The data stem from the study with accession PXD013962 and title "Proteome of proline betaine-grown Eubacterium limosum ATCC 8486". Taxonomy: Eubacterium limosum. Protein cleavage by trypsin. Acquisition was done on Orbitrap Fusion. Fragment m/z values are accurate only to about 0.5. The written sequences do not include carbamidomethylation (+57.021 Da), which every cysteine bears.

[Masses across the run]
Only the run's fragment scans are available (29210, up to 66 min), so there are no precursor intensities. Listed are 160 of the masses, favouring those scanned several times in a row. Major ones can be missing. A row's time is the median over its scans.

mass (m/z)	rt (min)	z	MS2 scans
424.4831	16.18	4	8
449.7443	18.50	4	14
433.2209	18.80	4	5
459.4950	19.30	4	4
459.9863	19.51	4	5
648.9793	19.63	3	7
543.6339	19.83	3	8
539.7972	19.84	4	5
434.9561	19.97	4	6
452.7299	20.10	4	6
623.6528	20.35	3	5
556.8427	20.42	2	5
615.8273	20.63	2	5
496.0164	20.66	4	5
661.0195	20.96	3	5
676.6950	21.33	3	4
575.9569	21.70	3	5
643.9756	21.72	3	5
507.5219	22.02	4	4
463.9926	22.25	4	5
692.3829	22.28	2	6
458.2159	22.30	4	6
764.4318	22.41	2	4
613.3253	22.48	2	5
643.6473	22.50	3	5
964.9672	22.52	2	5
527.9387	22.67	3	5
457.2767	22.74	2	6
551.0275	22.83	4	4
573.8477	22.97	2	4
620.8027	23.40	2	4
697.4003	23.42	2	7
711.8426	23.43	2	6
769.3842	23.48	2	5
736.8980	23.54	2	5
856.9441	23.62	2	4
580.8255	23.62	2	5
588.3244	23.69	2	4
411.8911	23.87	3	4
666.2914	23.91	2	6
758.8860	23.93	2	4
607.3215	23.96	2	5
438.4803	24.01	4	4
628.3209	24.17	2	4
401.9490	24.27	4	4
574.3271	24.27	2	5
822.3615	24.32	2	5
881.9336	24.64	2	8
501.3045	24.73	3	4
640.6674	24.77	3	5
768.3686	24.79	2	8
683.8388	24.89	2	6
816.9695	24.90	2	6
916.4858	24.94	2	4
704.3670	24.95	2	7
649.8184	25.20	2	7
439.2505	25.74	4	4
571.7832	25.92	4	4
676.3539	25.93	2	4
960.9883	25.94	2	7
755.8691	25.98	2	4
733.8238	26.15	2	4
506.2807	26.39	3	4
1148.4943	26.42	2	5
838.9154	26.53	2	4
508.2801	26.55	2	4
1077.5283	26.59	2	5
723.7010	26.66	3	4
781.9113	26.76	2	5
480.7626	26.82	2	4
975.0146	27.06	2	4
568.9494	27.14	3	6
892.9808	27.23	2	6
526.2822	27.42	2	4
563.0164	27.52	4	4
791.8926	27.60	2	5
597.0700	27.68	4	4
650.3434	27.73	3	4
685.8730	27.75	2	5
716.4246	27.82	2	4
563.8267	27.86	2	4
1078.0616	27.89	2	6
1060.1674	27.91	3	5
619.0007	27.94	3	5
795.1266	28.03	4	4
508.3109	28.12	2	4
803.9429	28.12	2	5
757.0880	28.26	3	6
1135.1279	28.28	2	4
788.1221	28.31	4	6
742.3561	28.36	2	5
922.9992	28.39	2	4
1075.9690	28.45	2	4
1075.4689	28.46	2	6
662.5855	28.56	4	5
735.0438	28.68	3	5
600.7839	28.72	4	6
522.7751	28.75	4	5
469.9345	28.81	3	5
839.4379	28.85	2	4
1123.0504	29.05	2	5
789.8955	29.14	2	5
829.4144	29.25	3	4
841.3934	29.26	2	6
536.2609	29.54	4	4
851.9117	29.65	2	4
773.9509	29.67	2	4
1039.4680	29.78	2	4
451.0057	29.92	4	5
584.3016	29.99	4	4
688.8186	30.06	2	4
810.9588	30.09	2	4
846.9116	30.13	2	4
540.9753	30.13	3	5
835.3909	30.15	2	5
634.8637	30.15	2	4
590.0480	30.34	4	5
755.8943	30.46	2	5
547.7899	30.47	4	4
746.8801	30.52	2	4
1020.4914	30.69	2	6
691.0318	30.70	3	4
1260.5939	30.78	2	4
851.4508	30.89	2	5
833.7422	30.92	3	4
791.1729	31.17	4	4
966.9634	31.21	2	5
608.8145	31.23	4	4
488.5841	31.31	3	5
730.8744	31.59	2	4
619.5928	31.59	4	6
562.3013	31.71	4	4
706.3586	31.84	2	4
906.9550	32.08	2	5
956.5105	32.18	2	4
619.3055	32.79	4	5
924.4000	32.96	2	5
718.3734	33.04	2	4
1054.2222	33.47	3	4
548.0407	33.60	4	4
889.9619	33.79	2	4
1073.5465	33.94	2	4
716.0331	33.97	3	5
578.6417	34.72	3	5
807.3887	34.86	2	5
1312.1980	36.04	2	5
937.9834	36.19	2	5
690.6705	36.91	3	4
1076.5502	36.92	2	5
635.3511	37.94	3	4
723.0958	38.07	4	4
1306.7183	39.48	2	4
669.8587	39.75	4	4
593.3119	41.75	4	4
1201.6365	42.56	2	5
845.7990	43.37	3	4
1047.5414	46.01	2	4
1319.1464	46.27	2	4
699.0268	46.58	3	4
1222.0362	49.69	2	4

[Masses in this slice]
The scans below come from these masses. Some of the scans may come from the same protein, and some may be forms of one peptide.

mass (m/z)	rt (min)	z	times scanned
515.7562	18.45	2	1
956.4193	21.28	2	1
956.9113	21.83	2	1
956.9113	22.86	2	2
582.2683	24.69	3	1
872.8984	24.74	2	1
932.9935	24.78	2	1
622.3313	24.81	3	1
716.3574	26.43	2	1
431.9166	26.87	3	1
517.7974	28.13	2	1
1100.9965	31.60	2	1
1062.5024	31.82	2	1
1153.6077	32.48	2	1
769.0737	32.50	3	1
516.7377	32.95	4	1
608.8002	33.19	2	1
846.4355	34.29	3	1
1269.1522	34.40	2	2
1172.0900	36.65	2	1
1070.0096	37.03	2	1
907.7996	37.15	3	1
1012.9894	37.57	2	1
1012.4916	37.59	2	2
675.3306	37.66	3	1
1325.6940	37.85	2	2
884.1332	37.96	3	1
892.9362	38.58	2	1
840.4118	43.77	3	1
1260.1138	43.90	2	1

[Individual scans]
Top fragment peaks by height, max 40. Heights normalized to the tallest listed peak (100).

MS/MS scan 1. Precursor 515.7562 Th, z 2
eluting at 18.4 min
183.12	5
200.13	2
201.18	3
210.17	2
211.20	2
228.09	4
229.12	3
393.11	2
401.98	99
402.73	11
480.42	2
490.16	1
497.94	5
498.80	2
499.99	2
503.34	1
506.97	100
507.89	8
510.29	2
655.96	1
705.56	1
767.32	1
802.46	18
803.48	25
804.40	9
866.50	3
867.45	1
Fragment matches: 211.20 [b2 +IP] | 802.46 [y7-H2O] | 803.48 [y7-NH3] | 401.98 [y7-H2O++] | 866.50 [b8-H2O] | 183.12 [a2] | 506.97 [parent-H2O++] | 804.40 [y7-NH3 isotope]
Candidate peptides:
1. IPDNTDDIK, low
2. IDPNTDDIK, very low
The peaks leave doubt about the order of one residue pair.
From: Phosphoadenosine phosphosulfate sulfurtransferase (B2M23_16215, A0AAC9QWJ3), if the peptide is right

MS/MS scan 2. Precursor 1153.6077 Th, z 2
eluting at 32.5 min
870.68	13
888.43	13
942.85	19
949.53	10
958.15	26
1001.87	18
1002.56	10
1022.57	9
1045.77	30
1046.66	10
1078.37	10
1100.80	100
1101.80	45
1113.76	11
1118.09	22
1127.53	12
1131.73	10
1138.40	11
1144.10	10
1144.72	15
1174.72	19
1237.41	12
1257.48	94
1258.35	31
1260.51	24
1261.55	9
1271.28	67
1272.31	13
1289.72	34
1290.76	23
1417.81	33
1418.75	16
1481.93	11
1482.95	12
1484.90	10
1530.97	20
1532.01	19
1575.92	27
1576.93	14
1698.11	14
Fragment matches: 1045.77 [y10] | 1174.72 [y11 +E] | 1289.72 [y12 +D] | 1417.81 [y13 +K] | 1530.97 [y14 +I] | 958.15 [y18++] | 1001.87 [y19++ +S] | 888.43 [b9] | 1131.73 [b11 +KD] | 1698.11 [b16] | 870.68 [b9-H2O] | 1113.76 [b11-H2O] | 1144.10 [parent-H2O++] | 1046.66 [y10 isotope] | 1290.76 [y12 isotope] | 1418.75 [y13 isotope] | 1532.01 [y14 isotope]
Candidate peptides:
1. GVFSPSSIIKDEPINIGGYSPK via the M+1 peak, fairly high
From: Penicillin-binding protein 1A (PTZ04_04580, A0ABT5UKU9)

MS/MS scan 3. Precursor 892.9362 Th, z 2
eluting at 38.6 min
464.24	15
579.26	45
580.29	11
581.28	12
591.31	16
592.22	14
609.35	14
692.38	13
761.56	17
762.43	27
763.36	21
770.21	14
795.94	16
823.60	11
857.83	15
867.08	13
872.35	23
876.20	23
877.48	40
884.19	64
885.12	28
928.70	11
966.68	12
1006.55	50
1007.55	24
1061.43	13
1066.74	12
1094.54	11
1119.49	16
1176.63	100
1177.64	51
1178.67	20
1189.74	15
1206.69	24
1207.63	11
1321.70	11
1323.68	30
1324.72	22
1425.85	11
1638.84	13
Fragment matches: 464.24 [y3 +WMK] | 579.26 [y4 +D] | 692.38 [y5 +I] | 877.48 [y7 +NA] | 1006.55 [y8 +E] | 1119.49 [y9 +I] | 1176.63 [y10 +G] | 1323.68 [y11 +F] | 770.21 [y13++ +NT] | 609.35 [b5] | 1206.69 [b11] | 1321.70 [b12 +D] | 1638.84 [b14 +WM] | 591.31 [b5-H2O] | 762.43 [b7-NH3] | 581.28 [a5] | 884.19 [parent-H2O++] | 580.29 [y4 isotope] | 1007.55 [y8 isotope] | 1177.64 [y10 isotope] | 1207.63 [b11 isotope] | 1324.72 [y11 isotope]
Candidate peptides:
1. VFNTFGIENAIDWMK, high
From: Penicillin-binding protein 1A (PTZ04_04580, A0ABT5UKU9)

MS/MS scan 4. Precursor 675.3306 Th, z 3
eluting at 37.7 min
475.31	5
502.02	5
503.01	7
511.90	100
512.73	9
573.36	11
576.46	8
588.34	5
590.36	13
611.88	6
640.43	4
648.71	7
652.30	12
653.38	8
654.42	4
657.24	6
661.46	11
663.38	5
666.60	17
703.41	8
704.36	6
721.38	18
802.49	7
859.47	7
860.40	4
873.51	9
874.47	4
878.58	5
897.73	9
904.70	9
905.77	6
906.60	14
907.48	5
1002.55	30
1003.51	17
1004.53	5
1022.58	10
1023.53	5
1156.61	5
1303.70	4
Fragment matches: 590.36 [y5] | 721.38 [y6 +M] | 1022.58 [y9 +PGF] | 511.90 [y9++] | 576.46 [y10++ +E] | 611.88 [y11++ +A] | 661.46 [y12++ +V] | 906.60 [y16++] | 588.34 [b5] | 703.41 [b6 +D] | 802.49 [b7 +V] | 873.51 [b8 +A] | 1002.55 [b9 +E] | 502.02 [b9++] | 1156.61 [b11 +PG] | 1303.70 [b12 +F] | 573.36 [y5-NH3] | 859.47 [b16-H2O++] | 652.30 [b12++ or y12-H2O++] | 874.47 [b8 isotope] | 1003.51 [b9 isotope] | 1023.53 [y9 isotope]
Candidate peptides:
1. VLFDLDVAEPGFMDSVNR, high
From: Penicillin-binding protein 1A (PTZ04_04580, A0ABT5UKU9)

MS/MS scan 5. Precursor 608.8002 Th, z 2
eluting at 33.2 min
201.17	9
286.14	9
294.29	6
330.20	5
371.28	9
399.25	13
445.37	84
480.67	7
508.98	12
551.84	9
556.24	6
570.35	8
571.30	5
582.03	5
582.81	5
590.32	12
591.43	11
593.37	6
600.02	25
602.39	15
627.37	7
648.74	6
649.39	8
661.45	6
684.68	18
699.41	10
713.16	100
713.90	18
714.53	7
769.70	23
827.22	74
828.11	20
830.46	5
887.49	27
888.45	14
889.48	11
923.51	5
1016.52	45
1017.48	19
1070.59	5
Fragment matches: 294.29 [y2 +FK] | 570.35 [y4 +YL] | 699.41 [y5 +E] | 830.46 [y6 +M] | 887.49 [y7 +G] | 1016.52 [y8 +E] | 508.98 [y8++] | 201.17 [b2 +SL] | 330.20 [b3 +E] | 923.51 [b8] | 1070.59 [b9 +F] | 600.02 [parent-H2O++] | 888.45 [y7 isotope] | 1017.48 [y8 isotope]
Candidate peptides:
1. SLEGMEYLFK, high
From: Uncharacterized protein (B2M23_17705, A0AAC9W4K1)

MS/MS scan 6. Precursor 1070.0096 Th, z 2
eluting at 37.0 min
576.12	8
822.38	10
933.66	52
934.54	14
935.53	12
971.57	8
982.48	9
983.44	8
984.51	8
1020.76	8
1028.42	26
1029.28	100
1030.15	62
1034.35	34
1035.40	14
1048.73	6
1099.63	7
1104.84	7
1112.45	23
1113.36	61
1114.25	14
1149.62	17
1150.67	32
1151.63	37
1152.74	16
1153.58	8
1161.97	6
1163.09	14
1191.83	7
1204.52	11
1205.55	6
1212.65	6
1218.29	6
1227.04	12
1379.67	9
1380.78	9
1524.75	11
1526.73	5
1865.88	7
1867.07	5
Fragment matches: 822.38 [y8] | 1048.73 [y10 +IL] | 1379.67 [y13 +SDE] | 1526.73 [y14 +F] | 1865.88 [y17 +PEL] | 933.66 [y17++] | 1204.52 [b10] | 1205.55 [b10 isotope] | 1380.78 [y13 isotope] | 1867.07 [y17 isotope]
Candidate peptides:
1. LCPELFSDEILSDSLSADK, fairly high
From: Uncharacterized protein (B2M23_17705, A0AAC9W4K1)

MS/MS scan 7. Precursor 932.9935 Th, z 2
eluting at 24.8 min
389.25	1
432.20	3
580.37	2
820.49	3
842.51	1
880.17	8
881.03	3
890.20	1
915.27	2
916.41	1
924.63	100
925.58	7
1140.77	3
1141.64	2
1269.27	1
Fragment matches: 389.25 [y3 +IEK] | 1140.77 [y10] | 820.49 [y15++] | 580.37 [b6-NH3] | 1141.64 [y10 isotope]
Candidate peptides:
1. QPGSNIKPLYYSGAIEK, low
From: Penicillin-binding protein 1A (PTZ04_04580, A0ABT5UKU9), if the peptide is right

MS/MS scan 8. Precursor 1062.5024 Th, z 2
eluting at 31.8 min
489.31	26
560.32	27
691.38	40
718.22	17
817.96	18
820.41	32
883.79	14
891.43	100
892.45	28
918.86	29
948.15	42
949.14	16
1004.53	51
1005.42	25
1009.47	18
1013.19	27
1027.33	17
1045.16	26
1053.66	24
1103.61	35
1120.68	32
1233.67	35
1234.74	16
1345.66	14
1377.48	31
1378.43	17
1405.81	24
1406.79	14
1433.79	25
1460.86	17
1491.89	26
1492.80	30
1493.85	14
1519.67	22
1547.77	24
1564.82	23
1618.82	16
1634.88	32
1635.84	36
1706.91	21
Fragment matches: 489.31 [y4] | 691.38 [y6 +MA] | 820.41 [y7 +E] | 891.43 [y8 +A] | 1004.53 [y9 +I] | 1103.61 [y10 +V] | 1345.66 [y12 +NQ] | 1460.86 [y13 +D] | 1547.77 [y14 +S] | 1634.88 [y15 +S] | 817.96 [y15++] | 948.15 [y17++ +IF] | 1120.68 [b10] | 1233.67 [b11 +I] | 1433.79 [b13 +AE] | 1564.82 [b14 +M] | 1635.84 [b15 +A] | 1706.91 [b16 +A] | 1618.82 [b15-NH3] | 560.32 [y5 or b5-NH3] | 1053.66 [parent-H2O++] | 892.45 [y8 isotope] | 1005.42 [y9 isotope] | 1234.74 [b11 isotope]
Candidate peptides:
1. TQIFSSDNQVIAEMAAENR, high
From: Penicillin-binding protein 1A (PTZ04_04580, A0ABT5UKU9)

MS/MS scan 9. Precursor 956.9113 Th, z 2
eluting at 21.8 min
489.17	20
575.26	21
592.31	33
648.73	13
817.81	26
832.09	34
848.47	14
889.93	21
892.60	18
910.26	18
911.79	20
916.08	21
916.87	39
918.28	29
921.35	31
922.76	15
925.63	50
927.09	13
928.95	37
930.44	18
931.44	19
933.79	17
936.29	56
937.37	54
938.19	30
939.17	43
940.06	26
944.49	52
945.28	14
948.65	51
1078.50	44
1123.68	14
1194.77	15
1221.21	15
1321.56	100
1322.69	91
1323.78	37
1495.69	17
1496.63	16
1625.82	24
Fragment matches: 489.17 [y4] | 848.47 [y7 +EET] | 1078.50 [y9 +TE] | 1321.56 [y11 +N[+0.9840]Q] | 832.09 [y14++ +NNL] | 592.31 [b5] | 936.29 [b8 +N[+0.9840]QT] | 1495.69 [b13] | 575.26 [b5-NH3] | 918.28 [b8-H2O] | 1322.69 [y11 isotope] | 1496.63 [b13 isotope]
Candidate peptides:
1. SYNNLN[+0.9840]QTEEETAENR, medium
2. SYNNLNQ[+0.9840]TEEETAENR, very low
The doubt is over which residue is modified.
From: Uncharacterized protein (B2M23_17705, A0AAC9W4K1)

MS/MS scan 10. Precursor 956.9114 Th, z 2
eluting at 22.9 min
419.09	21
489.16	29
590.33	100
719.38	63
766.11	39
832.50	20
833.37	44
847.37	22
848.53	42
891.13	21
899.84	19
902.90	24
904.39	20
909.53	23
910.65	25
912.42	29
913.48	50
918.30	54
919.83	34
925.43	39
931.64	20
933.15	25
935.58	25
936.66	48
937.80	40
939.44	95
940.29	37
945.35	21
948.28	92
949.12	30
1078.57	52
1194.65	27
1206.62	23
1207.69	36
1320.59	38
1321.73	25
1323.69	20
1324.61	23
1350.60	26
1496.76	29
Fragment matches: 590.33 [y5] | 719.38 [y6 +E] | 848.53 [y7 +E] | 1078.57 [y9 +TE] | 1206.62 [y10 +Q] | 1320.59 [y11 +N] | 913.48 [y15++] | 936.66 [b8] | 1194.65 [b10 +EE] | 1323.69 [b11 +E] | 489.16 [y4 or y8++] | 948.28 [parent-H2O++] | 1321.73 [y11 isotope]
Candidate peptides:
1. SYN[+0.9840]NLNQTEEETAENR, low
2. SYNN[+0.9840]LNQTEEETAENR, low
3. SYNNLN[+0.9840]QTEEETAENR, very low
The doubt is over which residue is modified.
From: Uncharacterized protein (B2M23_17705, A0AAC9W4K1)

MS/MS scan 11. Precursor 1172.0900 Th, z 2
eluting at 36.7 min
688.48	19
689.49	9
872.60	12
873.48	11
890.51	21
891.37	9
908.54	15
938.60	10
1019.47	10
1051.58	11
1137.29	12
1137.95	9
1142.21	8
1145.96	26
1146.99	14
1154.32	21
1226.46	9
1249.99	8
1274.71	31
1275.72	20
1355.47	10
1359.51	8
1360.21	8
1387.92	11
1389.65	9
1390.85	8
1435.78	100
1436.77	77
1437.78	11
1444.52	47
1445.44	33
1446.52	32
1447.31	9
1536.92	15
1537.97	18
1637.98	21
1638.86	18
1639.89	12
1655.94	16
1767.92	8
Fragment matches: 1435.78 [y13] | 1536.92 [y14 +T] | 1637.98 [y15 +T] | 908.54 [b9] | 1655.94 [b16] | 890.51 [b9-H2O] | 688.48 [y6 or b7-H2O] | 891.37 [b9-H2O isotope] | 1436.77 [y13 isotope] | 1638.86 [y15 isotope]
Candidate peptides:
1. GLSGYVETTPGDFTTEPLAFIK, low
From: Uncharacterized protein (B2M23_17705, A0AAC9W4K1), if the peptide is right

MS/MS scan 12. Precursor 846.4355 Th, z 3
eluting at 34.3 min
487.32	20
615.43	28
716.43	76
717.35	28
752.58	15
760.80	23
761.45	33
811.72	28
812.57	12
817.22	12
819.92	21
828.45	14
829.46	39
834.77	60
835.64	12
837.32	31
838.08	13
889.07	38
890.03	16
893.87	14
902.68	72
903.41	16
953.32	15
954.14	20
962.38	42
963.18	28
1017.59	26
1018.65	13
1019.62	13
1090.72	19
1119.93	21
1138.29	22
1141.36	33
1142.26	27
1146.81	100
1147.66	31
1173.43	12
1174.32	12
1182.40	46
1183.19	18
Fragment matches: 487.32 [y4] | 615.43 [y5 +Q] | 716.43 [y6 +T] | 829.46 [y7 +I] | 1017.59 [y9 +ST] | 817.22 [y16++] | 889.07 [y18++ +SG] | 1119.93 [y22++] | 761.45 [b7] | 760.80 [b16++] | 1146.81 [b23++] | 1182.40 [b24++ +A] | 902.68 [b19-H2O++] | 962.38 [y19++ or b20++] | 717.35 [y6 isotope] | 1018.65 [y9 isotope]
Candidate peptides:
1. SLVSNLFSGNSTGQGASTITQQLAR, fairly high
From: Penicillin-binding protein 1A (PTZ04_04580, A0ABT5UKU9)

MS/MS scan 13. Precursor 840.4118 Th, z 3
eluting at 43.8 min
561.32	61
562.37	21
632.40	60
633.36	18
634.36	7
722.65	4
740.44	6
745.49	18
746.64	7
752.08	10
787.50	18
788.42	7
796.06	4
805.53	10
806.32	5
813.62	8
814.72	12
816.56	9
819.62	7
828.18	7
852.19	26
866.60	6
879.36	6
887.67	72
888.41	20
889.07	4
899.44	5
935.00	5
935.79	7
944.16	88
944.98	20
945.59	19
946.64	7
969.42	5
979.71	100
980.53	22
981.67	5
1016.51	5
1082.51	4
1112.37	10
Fragment matches: 561.32 [y5] | 632.40 [y6 +A] | 745.49 [y7 +L] | 816.56 [y8 +A] | 945.59 [y9 +E] | 1016.51 [y10 +A] | 740.44 [b7] | 969.42 [b10 +SAA] | 1082.51 [b11 +L] | 752.08 [b14++ +QEY] | 787.50 [b15++ +A] | 852.19 [b16++ +E] | 887.67 [b17++ +A] | 944.16 [b18++ +L] | 979.71 [b19++ +A] | 935.00 [b18-H2O++] | 1112.37 [b22-H2O++] | 562.37 [y5 isotope] | 633.36 [y6 isotope] | 746.64 [y7 isotope] | 946.64 [y9 isotope]
Candidate peptides:
1. EGYGSFVSAALQEYAEALAPSVMK via the M+1 peak, fairly high
From: Penicillin-binding protein 1A (PTZ04_04580, A0ABT5UKU9)

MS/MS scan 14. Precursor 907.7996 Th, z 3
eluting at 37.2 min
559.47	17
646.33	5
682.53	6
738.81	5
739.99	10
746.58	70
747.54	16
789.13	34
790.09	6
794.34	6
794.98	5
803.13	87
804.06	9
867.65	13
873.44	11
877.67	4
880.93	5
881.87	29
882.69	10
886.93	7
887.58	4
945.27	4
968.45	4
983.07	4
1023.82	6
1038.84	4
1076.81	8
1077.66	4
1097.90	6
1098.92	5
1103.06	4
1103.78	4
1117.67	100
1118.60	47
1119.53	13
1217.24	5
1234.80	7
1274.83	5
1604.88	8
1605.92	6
Fragment matches: 646.33 [y5] | 873.44 [y7 +NL] | 1117.67 [y9 +PF] | 559.47 [y9++] | 983.07 [y16++] | 1234.80 [b11] | 746.58 [b13++ +QE] | 1604.88 [b14 +I] | 803.13 [b14++] | 1038.84 [b18++] | 1103.06 [b19++ +E] | 1217.24 [b21++ +DI] | 1118.60 [y9 isotope] | 1605.92 [b14 isotope]
Candidate peptides:
1. LQEADLSHNLIQEIPFNLEDINR, fairly high
From: Uncharacterized protein (B2M23_17705, A0AAC9W4K1)

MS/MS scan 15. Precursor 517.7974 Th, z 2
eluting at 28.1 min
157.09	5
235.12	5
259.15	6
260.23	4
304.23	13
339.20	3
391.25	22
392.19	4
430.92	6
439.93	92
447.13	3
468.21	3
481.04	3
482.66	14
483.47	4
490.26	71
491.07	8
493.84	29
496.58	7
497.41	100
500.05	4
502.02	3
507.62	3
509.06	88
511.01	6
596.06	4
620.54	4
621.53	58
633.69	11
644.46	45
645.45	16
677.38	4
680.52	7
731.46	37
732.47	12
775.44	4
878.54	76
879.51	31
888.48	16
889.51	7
Fragment matches: 260.23 [y2 +IK] | 644.46 [y6] | 731.46 [y7 +S] | 878.54 [y8 +F] | 439.93 [y8++] | 157.09 [b2 +GV] | 304.23 [b3 +F] | 391.25 [b4 +S] | 775.44 [b8] | 888.48 [b9 +I] | 509.06 [parent-H2O++] | 392.19 [b4 isotope] | 645.45 [y6 isotope] | 732.47 [y7 isotope] | 879.51 [y8 isotope] | 889.51 [b9 isotope]
Candidate peptides:
1. GVFSPSSIIK, high
From: Penicillin-binding protein 1A (PTZ04_04580, A0ABT5UKU9)

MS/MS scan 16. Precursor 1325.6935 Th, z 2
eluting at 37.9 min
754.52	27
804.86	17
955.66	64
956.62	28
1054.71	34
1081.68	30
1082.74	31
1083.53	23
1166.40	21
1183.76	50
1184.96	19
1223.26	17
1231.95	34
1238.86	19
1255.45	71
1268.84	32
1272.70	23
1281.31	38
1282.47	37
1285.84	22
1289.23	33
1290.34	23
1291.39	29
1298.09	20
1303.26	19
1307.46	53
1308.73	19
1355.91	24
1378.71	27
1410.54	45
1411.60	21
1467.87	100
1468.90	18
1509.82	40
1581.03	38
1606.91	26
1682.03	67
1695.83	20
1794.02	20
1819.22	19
Fragment matches: 754.52 [y7] | 955.66 [y9 +NS] | 1054.71 [y10 +V] | 1238.86 [y12 +AL] | 1467.87 [y14 +TQ] | 1581.03 [y15 +I] | 1682.03 [y16 +T] | 1268.84 [y25++] | 1183.76 [b12] | 1695.83 [b17] | 956.62 [y9 isotope] | 1468.90 [y14 isotope]
Candidate peptides:
1. NYGGGYSGNVTITQALVNSLNIPAVK, fairly high
From: Penicillin-binding protein 1A (PTZ04_04580, A0ABT5UKU9)

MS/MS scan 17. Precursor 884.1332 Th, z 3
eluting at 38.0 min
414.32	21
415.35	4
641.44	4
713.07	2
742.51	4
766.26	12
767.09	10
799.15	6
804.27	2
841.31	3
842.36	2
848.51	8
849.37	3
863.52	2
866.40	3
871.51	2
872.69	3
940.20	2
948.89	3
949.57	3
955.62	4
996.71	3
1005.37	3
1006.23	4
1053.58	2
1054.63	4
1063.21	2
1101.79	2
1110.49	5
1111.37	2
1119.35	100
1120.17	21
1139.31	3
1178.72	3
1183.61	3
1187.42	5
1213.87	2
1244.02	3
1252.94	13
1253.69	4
Same neutral mass as scan 16, in a different charge state and at about the same time. Shared peaks include scan 16's b12, y9 and y10.
Fragment matches: 414.32 [y4] | 641.44 [y6 +NI] | 955.62 [y9 +NSL] | 1054.63 [y10 +V] | 1101.79 [y21++] | 1187.42 [y24++ +GGG] | 1183.61 [b12] | 742.51 [b15++ +TQA] | 799.15 [b16++ +L] | 848.51 [b17++ +V] | 1119.35 [b22++] | 1252.94 [b25++ +PAV] | 996.71 [b20-H2O++] | 415.35 [y4 isotope]
Candidate peptides:
1. NYGGGYSGNVTITQALVNSLNIPAVK, fairly high
From: Penicillin-binding protein 1A (PTZ04_04580, A0ABT5UKU9)

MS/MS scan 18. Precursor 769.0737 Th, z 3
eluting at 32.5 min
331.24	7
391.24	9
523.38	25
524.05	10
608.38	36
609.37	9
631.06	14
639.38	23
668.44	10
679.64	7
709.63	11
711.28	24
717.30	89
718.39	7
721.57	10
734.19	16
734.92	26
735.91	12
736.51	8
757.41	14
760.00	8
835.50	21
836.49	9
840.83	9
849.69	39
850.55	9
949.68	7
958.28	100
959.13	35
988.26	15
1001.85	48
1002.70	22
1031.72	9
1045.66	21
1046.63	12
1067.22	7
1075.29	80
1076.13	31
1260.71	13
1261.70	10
Fragment matches: 331.24 [y3 +SPK] | 608.38 [y6 +GGY] | 721.57 [y7 +I] | 835.50 [y8 +N] | 1045.66 [y10 +PI] | 523.38 [y10++] | 709.63 [y13++ +KDE] | 958.28 [y18++] | 639.38 [y18+++] | 1001.85 [y19++ +S] | 668.44 [y19+++] | 1075.29 [y20++ +F] | 717.30 [y20+++] | 391.24 [b4] | 1260.71 [b12] | 631.06 [b12++] | 679.64 [b13++ +P] | 849.69 [b16++ +INI] | 988.26 [b19++ +GGY] | 1031.72 [b20++ +S] | 609.37 [y6 isotope] | 836.49 [y8 isotope] | 1046.63 [y10 isotope] | 1261.70 [b12 isotope]
Candidate peptides:
1. GVFSPSSIIKDEPINIGGYSPK, high
From: Penicillin-binding protein 1A (PTZ04_04580, A0ABT5UKU9)

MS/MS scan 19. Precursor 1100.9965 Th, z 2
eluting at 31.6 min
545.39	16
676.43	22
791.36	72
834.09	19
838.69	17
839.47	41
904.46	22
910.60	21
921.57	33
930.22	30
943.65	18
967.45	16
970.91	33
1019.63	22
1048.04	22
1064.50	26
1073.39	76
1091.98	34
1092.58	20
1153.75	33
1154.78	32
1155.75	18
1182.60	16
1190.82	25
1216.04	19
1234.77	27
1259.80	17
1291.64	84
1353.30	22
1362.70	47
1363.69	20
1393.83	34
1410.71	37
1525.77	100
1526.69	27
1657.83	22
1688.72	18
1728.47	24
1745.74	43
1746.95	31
Fragment matches: 545.39 [y5] | 791.36 [y7 +DM] | 904.46 [y8 +I] | 1019.63 [y9 +D] | 1234.77 [y11 +NT] | 1291.64 [y12 +G] | 1362.70 [y13 +A] | 1525.77 [y14 +Y] | 1688.72 [y15 +Y] | 1745.74 [y16 +G] | 930.22 [y17++ +L] | 839.47 [b8] | 910.60 [b9 +A] | 967.45 [b10 +G] | 1182.60 [b12 +NT] | 1410.71 [b14 +DI] | 1064.50 [b11-NH3] | 676.43 [y6 or b7] | 1091.98 [parent-H2O++] | 1363.69 [y13 isotope] | 1526.69 [y14 isotope]
Candidate peptides:
1. DGAVLGYYAGNTDIDMADSPR, high
From: Penicillin-binding protein 1A (PTZ04_04580, A0ABT5UKU9)

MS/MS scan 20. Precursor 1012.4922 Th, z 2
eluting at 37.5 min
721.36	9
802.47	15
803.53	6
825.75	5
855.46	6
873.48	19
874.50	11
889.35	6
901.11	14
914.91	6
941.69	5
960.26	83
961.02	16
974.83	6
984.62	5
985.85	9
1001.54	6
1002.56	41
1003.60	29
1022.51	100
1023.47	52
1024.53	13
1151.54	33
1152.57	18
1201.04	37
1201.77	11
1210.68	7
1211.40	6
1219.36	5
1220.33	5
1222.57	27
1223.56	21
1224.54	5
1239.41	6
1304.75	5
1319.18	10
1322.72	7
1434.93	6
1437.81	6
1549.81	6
Same neutral mass as scan 4, at another charge and at about the same time. Shared peaks include scan 4's b7, b8, b9, y6 and y9.
Fragment matches: 721.36 [y6] | 1022.51 [y9 +PGF] | 1151.54 [y10 +E] | 1222.57 [y11 +A] | 802.47 [b7] | 873.48 [b8 +A] | 1002.56 [b9 +E] | 1304.75 [y12-NH3] | 855.46 [b8-H2O] | 984.62 [b9-H2O] | 803.53 [b7 isotope] | 874.50 [b8 isotope] | 1023.47 [y9 isotope] | 1152.57 [y10 isotope] | 1223.56 [y11 isotope]
Candidate peptides:
1. VLFDLDVAEPGFMDSVNR, fairly high
From: Penicillin-binding protein 1A (PTZ04_04580, A0ABT5UKU9)

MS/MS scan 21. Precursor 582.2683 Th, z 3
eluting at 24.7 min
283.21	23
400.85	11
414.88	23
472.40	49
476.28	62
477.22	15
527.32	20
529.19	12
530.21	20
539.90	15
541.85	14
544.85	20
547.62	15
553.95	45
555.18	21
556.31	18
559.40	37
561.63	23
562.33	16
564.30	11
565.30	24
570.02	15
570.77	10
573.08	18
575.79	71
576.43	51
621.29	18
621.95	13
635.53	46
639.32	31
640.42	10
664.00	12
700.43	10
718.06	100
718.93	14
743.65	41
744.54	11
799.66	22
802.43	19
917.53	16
Fragment matches: 476.28 [y4] | 639.32 [y5 +Y] | 802.43 [y6 +Y] | 917.53 [y7 +D] | 718.06 [y12++] | 799.66 [y13++ +Y] | 414.88 [b7++] | 472.40 [b8++ +D] | 553.95 [b9++ +Y] | 635.53 [b10++ +Y] | 664.00 [b11++ +G] | 621.29 [y5-H2O] | 544.85 [b9-H2O++] | 283.21 [a2] | 576.43 [parent-H2O+++] | 477.22 [y4 isotope] | 640.42 [y5 isotope]
Candidate peptides:
1. FYSHHGVDYYGIMR, high
From: Penicillin-binding protein 1A (PTZ04_04580, A0ABT5UKU9)

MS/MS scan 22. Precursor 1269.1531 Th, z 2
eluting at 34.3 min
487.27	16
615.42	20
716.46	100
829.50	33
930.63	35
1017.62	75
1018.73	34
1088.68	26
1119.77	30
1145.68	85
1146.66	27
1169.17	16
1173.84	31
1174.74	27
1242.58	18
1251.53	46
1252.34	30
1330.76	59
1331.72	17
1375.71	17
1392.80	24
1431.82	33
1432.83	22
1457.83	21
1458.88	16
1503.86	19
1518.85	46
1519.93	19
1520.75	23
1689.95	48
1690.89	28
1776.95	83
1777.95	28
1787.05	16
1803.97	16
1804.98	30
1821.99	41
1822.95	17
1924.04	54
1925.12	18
The same neutral mass as scan 12, in a different charge state and at about the same time. Shared peaks include that scan's y4, y5, y6, y7, y9 and y22++.
Fragment matches: 487.27 [y4] | 615.42 [y5 +Q] | 716.46 [y6 +T] | 829.50 [y7 +I] | 930.63 [y8 +T] | 1017.62 [y9 +S] | 1088.68 [y10 +A] | 1145.68 [y11 +G] | 1330.76 [y13 +GQ] | 1431.82 [y14 +T] | 1518.85 [y15 +S] | 1689.95 [y17 +GN] | 1776.95 [y18 +S] | 1924.04 [y19 +F] | 1119.77 [y22++ +SNL] | 1169.17 [y23++ +V] | 1392.80 [b14] | 1520.75 [b16 +GA] | 1821.99 [b19 +STI] | 1375.71 [b14-NH3] | 1503.86 [b16-NH3] | 1803.97 [b19-H2O] | 1804.98 [b19-NH3] | 1018.73 [y9 isotope] | 1146.66 [y11 isotope] | 1331.72 [y13 isotope] | 1432.83 [y14 isotope] | 1519.93 [y15 isotope] | 1777.95 [y18 isotope] | 1822.95 [b19 isotope] | 1925.12 [y19 isotope]
Candidate peptides:
1. SLVSNLFSGNSTGQGASTITQQLAR, high
From: Penicillin-binding protein 1A (PTZ04_04580, A0ABT5UKU9)

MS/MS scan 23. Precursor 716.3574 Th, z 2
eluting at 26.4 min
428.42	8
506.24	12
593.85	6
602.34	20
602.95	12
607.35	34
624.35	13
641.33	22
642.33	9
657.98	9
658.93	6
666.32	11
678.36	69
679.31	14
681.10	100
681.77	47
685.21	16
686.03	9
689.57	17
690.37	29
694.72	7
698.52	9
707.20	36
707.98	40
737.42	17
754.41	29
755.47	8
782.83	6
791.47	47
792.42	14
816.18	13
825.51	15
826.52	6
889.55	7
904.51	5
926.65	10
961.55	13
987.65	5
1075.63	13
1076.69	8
Fragment matches: 506.24 [y4] | 607.35 [y5 +T] | 678.36 [y6 +A] | 791.47 [y7 +I] | 904.51 [y8 +L] | 961.55 [y9 +G] | 1075.63 [y10 +N] | 602.34 [y11++ +Q] | 641.33 [b6] | 754.41 [b7 +I] | 825.51 [b8 +A] | 926.65 [b9 +T] | 624.35 [b6-NH3] | 737.42 [b7-NH3] | 707.20 [parent-H2O++] | 642.33 [b6 isotope] | 679.31 [y6 isotope] | 755.47 [b7 isotope] | 792.42 [y7 isotope] | 826.52 [b8 isotope] | 1076.69 [y10 isotope]
Candidate peptides:
1. DLQNGLIATEDSR, high
From: Penicillin-binding protein 1A (PTZ04_04580, A0ABT5UKU9)

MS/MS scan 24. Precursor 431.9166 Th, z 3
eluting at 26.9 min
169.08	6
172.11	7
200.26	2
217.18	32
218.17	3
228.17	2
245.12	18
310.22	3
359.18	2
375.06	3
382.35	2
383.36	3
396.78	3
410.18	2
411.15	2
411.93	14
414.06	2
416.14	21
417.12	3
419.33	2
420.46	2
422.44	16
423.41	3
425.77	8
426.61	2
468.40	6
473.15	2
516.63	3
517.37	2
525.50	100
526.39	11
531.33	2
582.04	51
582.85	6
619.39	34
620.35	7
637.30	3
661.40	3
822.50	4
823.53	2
Fragment matches: 531.33 [y5] | 383.36 [y7++ +PH] | 822.50 [y8 +G] | 411.93 [y8++] | 468.40 [y9++ +I] | 525.50 [y10++ +N] | 582.04 [y11++ +I] | 245.12 [b2 +MI] | 359.18 [b3 +N] | 217.18 [a2] | 823.53 [y8 isotope]
Candidate peptides:
1. MINIGPHISIAK, high
From: Probable endonuclease 4 (nfo, A0ABT5UNM3)

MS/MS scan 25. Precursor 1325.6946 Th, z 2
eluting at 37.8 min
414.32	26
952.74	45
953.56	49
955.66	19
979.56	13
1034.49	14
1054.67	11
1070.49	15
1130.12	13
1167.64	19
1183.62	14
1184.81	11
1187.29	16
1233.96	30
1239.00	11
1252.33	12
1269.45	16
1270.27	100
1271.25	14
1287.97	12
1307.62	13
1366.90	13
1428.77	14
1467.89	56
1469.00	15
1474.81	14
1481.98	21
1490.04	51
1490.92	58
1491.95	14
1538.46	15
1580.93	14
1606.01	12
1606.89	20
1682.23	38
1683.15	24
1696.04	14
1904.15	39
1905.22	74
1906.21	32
The same precursor as scan 16 and at about the same time. The peaks in common include scan 16's b12, b17, y9, y10, y12, y14, y15 and y16.
Fragment matches: 414.32 [y4] | 955.66 [y9] | 1054.67 [y10 +V] | 1167.64 [y11 +L] | 1239.00 [y12 +A] | 1366.90 [y13 +Q] | 1467.89 [y14 +T] | 1580.93 [y15 +I] | 1682.23 [y16 +T] | 1130.12 [y22++] | 1187.29 [y24++ +GG] | 1070.49 [b11] | 1183.62 [b12 +I] | 1696.04 [b17] | 1184.81 [b12 isotope] | 1469.00 [y14 isotope] | 1683.15 [y16 isotope]
Candidate peptides:
1. NYGGGYSGNVTITQALVNSLNIPAVK, fairly high
From: Penicillin-binding protein 1A (PTZ04_04580, A0ABT5UKU9)

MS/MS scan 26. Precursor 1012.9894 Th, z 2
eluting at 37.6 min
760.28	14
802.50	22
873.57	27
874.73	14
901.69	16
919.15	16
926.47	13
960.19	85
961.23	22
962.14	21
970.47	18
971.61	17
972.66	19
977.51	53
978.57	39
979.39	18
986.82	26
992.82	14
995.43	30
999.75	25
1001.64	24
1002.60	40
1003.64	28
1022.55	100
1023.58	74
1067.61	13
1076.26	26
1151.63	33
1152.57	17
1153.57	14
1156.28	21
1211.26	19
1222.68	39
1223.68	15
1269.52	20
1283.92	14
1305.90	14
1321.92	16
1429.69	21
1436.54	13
Fragment matches: 1022.55 [y9] | 1151.63 [y10 +E] | 1222.68 [y11 +A] | 802.50 [b7] | 873.57 [b8 +A] | 1002.60 [b9 +E] | 874.73 [b8 isotope] | 1023.58 [y9 isotope] | 1152.57 [y10 isotope] | 1223.68 [y11 isotope]
Candidate peptides:
1. VLFDLDVAEPGFMDSVNR via the M+1 peak, low
From: Penicillin-binding protein 1A (PTZ04_04580, A0ABT5UKU9), if the peptide is right

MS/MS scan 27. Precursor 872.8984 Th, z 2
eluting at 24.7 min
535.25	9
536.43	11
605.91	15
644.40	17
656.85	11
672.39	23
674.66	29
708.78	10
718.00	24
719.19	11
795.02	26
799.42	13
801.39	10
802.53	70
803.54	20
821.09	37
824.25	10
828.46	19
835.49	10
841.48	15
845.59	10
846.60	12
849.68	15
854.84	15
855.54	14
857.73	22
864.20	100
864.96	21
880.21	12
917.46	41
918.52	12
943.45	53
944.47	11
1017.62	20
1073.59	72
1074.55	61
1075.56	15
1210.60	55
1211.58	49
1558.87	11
Same neutral mass as scan 21, in a different charge state and at about the same time. The peaks in common include that scan's y6, y7, y12++ and y13++.
Fragment matches: 802.53 [y6] | 917.46 [y7 +D] | 1073.59 [y9 +GV] | 1210.60 [y10 +H] | 605.91 [y10++] | 674.66 [y11++ +H] | 718.00 [y12++ +S] | 799.42 [y13++ +Y] | 535.25 [b4] | 672.39 [b5 +H] | 828.46 [b7 +GV] | 943.45 [b8 +D] | 644.40 [a5] | 864.20 [parent-H2O++] | 803.54 [y6 isotope] | 918.52 [y7 isotope] | 944.47 [b8 isotope] | 1074.55 [y9 isotope] | 1211.58 [y10 isotope]
Candidate peptides:
1. FYSHHGVDYYGIMR, high
From: Penicillin-binding protein 1A (PTZ04_04580, A0ABT5UKU9)

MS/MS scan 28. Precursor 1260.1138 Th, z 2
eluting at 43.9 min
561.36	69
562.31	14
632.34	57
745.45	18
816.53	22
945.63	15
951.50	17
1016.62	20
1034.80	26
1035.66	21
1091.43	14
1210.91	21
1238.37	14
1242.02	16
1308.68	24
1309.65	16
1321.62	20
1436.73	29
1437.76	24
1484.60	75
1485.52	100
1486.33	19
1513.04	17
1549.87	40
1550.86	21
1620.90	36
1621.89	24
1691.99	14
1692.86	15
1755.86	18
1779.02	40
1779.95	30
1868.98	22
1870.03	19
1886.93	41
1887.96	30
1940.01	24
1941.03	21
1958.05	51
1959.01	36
Fragment matches: 561.36 [y5] | 632.34 [y6 +A] | 745.45 [y7 +L] | 816.53 [y8 +A] | 945.63 [y9 +E] | 1016.62 [y10 +A] | 1308.68 [y12 +EY] | 1436.73 [y13 +Q] | 1549.87 [y14 +L] | 1620.90 [y15 +A] | 1691.99 [y16 +A] | 1779.02 [y17 +S] | 1886.93 [b18] | 1958.05 [b19 +A] | 951.50 [b10-H2O] | 1321.62 [b13-H2O] | 1755.86 [b17-H2O] | 1868.98 [b18-H2O] | 1940.01 [b19-H2O] | 562.31 [y5 isotope] | 1309.65 [y12 isotope] | 1437.76 [y13 isotope] | 1550.86 [y14 isotope] | 1621.89 [y15 isotope] | 1692.86 [y16 isotope] | 1779.95 [y17 isotope] | 1870.03 [b18-H2O isotope] | 1887.96 [b18 isotope] | 1941.03 [b19-H2O isotope] | 1959.01 [b19 isotope]
Candidate peptides:
1. EGYGSFVSAALQEYAEALAPSVMK via the M+1 peak, high
From: Penicillin-binding protein 1A (PTZ04_04580, A0ABT5UKU9)

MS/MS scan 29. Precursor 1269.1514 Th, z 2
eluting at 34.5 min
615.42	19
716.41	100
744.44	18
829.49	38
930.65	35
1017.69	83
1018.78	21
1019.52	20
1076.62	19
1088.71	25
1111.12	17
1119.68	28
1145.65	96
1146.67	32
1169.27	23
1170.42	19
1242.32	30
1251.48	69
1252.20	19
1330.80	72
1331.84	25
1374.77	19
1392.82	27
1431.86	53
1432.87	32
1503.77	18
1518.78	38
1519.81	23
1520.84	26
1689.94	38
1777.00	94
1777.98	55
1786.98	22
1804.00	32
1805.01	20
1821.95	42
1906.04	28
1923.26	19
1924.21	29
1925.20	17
Same precursor as scan 22 and at about the same time. The peaks in common include that scan's y13, y14, y15, y17, y18, y19, y22++ and y23++.
Fragment matches: 615.42 [y5] | 716.41 [y6 +T] | 829.49 [y7 +I] | 930.65 [y8 +T] | 1017.69 [y9 +S] | 1088.71 [y10 +A] | 1145.65 [y11 +G] | 1330.80 [y13 +GQ] | 1431.86 [y14 +T] | 1518.78 [y15 +S] | 1689.94 [y17 +GN] | 1777.00 [y18 +S] | 1924.21 [y19 +F] | 1119.68 [y22++ +SNL] | 1169.27 [y23++ +V] | 1019.52 [b10] | 1392.82 [b14] | 1520.84 [b16 +GA] | 1821.95 [b19 +STI] | 744.44 [b7-NH3] | 1374.77 [b14-H2O] | 1503.77 [b16-NH3] | 1804.00 [b19-H2O] | 1906.04 [b20-NH3 or y19-H2O] | 1018.78 [y9 isotope] | 1146.67 [y11 isotope] | 1331.84 [y13 isotope] | 1432.87 [y14 isotope] | 1519.81 [y15 isotope] | 1777.98 [y18 isotope] | 1925.20 [y19 isotope]
Candidate peptides:
1. SLVSNLFSGNSTGQGASTITQQLAR, high
From: Penicillin-binding protein 1A (PTZ04_04580, A0ABT5UKU9)

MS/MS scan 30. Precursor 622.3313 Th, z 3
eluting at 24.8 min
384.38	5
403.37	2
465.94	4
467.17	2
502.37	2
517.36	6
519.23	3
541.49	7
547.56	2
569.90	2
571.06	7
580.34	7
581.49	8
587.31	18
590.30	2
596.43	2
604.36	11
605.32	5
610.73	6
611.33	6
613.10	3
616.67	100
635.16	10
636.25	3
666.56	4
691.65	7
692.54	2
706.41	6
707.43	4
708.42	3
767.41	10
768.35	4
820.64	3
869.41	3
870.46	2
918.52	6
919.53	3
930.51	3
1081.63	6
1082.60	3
Fragment matches: 517.36 [y5] | 604.36 [y6 +S] | 767.41 [y7 +Y] | 930.51 [y8 +Y] | 465.94 [y8++] | 571.06 [y10++ +PL] | 635.16 [y11++ +K] | 691.65 [y12++ +I] | 820.64 [y15++ +GSN] | 587.31 [y6-NH3] | 616.67 [parent-H2O+++] | 605.32 [y6 isotope] | 768.35 [y7 isotope]
Candidate peptides:
1. QPGSNIKPLYYSGAIEK, high
From: Penicillin-binding protein 1A (PTZ04_04580, A0ABT5UKU9)

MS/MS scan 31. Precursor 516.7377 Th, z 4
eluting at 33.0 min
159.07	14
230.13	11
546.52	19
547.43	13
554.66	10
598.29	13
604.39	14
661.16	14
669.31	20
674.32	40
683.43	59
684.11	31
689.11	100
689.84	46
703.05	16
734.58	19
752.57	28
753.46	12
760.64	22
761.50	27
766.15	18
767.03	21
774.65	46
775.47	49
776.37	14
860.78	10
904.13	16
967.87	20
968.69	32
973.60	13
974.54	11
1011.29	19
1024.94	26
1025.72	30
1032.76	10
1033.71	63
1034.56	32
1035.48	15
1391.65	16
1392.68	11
Fragment matches: -
Candidate peptides: none found

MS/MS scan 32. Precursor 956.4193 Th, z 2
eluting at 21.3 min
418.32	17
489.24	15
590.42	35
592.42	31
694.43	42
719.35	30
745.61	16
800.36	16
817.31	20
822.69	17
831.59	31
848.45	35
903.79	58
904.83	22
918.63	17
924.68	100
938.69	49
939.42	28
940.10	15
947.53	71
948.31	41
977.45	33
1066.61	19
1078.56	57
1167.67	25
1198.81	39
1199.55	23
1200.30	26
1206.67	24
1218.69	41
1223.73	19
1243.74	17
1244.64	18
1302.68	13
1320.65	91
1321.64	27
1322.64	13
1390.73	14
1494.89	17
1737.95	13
Fragment matches: 418.32 [y3 +ENR] | 489.24 [y4 +A] | 590.42 [y5 +T] | 719.35 [y6 +E] | 848.45 [y7 +E] | 977.45 [y8 +E] | 1078.56 [y9 +T] | 1206.67 [y10 +Q] | 1320.65 [y11 +N] | 831.59 [y14++ +NNL] | 592.42 [b5] | 1494.89 [b13] | 1737.95 [b15 +EN] | 1302.68 [y11-H2O] | 822.69 [y14-H2O++] | 817.31 [b7-NH3] | 918.63 [b8-NH3] | 947.53 [parent-H2O++] | 1321.64 [y11 isotope]
Candidate peptides:
1. SYNNLNQTEEETAENR, high
From: Uncharacterized protein (B2M23_17705, A0AAC9W4K1)

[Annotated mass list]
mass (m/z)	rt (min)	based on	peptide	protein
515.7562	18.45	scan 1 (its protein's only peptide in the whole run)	IPDNTDDIK (only a guess)	Phosphoadenosine phosphosulfate sulfurtransferase (A0AAC9QWJ3), if the peptide is right (rests on one peptide)
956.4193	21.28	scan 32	SYNNLNQTEEETAENR	Uncharacterized protein (A0AAC9W4K1)
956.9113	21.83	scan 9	SYNNLN[+0.9840]QTEEETAENR (site uncertain)	Uncharacterized protein (A0AAC9W4K1)
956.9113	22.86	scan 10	SYN[+0.9840]NLNQTEEETAENR (site uncertain)	Uncharacterized protein (A0AAC9W4K1)
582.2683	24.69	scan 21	FYSHHGVDYYGIMR	Penicillin-binding protein 1A (A0ABT5UKU9)
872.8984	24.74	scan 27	FYSHHGVDYYGIMR	Penicillin-binding protein 1A (A0ABT5UKU9)
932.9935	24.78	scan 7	QPGSNIKPLYYSGAIEK (uncertain)	Penicillin-binding protein 1A (A0ABT5UKU9), if the peptide is right
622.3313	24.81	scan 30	QPGSNIKPLYYSGAIEK	Penicillin-binding protein 1A (A0ABT5UKU9)
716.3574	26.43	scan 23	DLQNGLIATEDSR	Penicillin-binding protein 1A (A0ABT5UKU9)
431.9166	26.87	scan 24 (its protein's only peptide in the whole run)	MINIGPHISIAK	nfo (rests on one peptide)
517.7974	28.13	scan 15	GVFSPSSIIK	Penicillin-binding protein 1A (A0ABT5UKU9)
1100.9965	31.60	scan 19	DGAVLGYYAGNTDIDMADSPR	Penicillin-binding protein 1A (A0ABT5UKU9)
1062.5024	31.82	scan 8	TQIFSSDNQVIAEMAAENR	Penicillin-binding protein 1A (A0ABT5UKU9)
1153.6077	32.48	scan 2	GVFSPSSIIKDEPINIGGYSPK via the M+1 peak	Penicillin-binding protein 1A (A0ABT5UKU9)
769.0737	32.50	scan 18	GVFSPSSIIKDEPINIGGYSPK	Penicillin-binding protein 1A (A0ABT5UKU9)
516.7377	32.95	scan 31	unlabelled	-
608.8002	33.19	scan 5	SLEGMEYLFK	Uncharacterized protein (A0AAC9W4K1)
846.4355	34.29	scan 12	SLVSNLFSGNSTGQGASTITQQLAR	Penicillin-binding protein 1A (A0ABT5UKU9)
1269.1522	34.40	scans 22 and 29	SLVSNLFSGNSTGQGASTITQQLAR	Penicillin-binding protein 1A (A0ABT5UKU9)
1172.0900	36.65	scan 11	GLSGYVETTPGDFTTEPLAFIK (uncertain)	Uncharacterized protein (A0AAC9W4K1), if the peptide is right
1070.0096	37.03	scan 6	LCPELFSDEILSDSLSADK	Uncharacterized protein (A0AAC9W4K1)
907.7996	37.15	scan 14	LQEADLSHNLIQEIPFNLEDINR	Uncharacterized protein (A0AAC9W4K1)
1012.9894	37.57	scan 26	VLFDLDVAEPGFMDSVNR via the M+1 peak (only a guess)	Penicillin-binding protein 1A (A0ABT5UKU9), if the peptide is right
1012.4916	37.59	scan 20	VLFDLDVAEPGFMDSVNR	Penicillin-binding protein 1A (A0ABT5UKU9)
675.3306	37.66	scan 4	VLFDLDVAEPGFMDSVNR	Penicillin-binding protein 1A (A0ABT5UKU9)
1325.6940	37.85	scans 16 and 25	NYGGGYSGNVTITQALVNSLNIPAVK	Penicillin-binding protein 1A (A0ABT5UKU9)
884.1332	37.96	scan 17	NYGGGYSGNVTITQALVNSLNIPAVK	Penicillin-binding protein 1A (A0ABT5UKU9)
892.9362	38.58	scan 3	VFNTFGIENAIDWMK	Penicillin-binding protein 1A (A0ABT5UKU9)
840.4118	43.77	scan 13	EGYGSFVSAALQEYAEALAPSVMK via the M+1 peak	Penicillin-binding protein 1A (A0ABT5UKU9)
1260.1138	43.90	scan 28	EGYGSFVSAALQEYAEALAPSVMK via the M+1 peak	Penicillin-binding protein 1A (A0ABT5UKU9)

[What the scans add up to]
- Scans 2, 3, 4, 8, 12, 13, 15, 16, 17, 18, 19, 20, 21, 22, 23, 25, 27, 28, 29 and 30: 12 peptides of Penicillin-binding protein 1A (PTZ04_04580, A0ABT5UKU9). These scans cover residues 69-87, 98-167, 292-315 and 380-480 of its 723 residues. Scans 7 and 26 may belong here too.
- Scans 5, 6, 9, 10, 14 and 32: 4 peptides of Uncharacterized protein (B2M23_17705, A0AAC9W4K1). These scans cover residues 79-111, 318-336 and 408-423 of its 475 residues. Scan 11 may belong here too.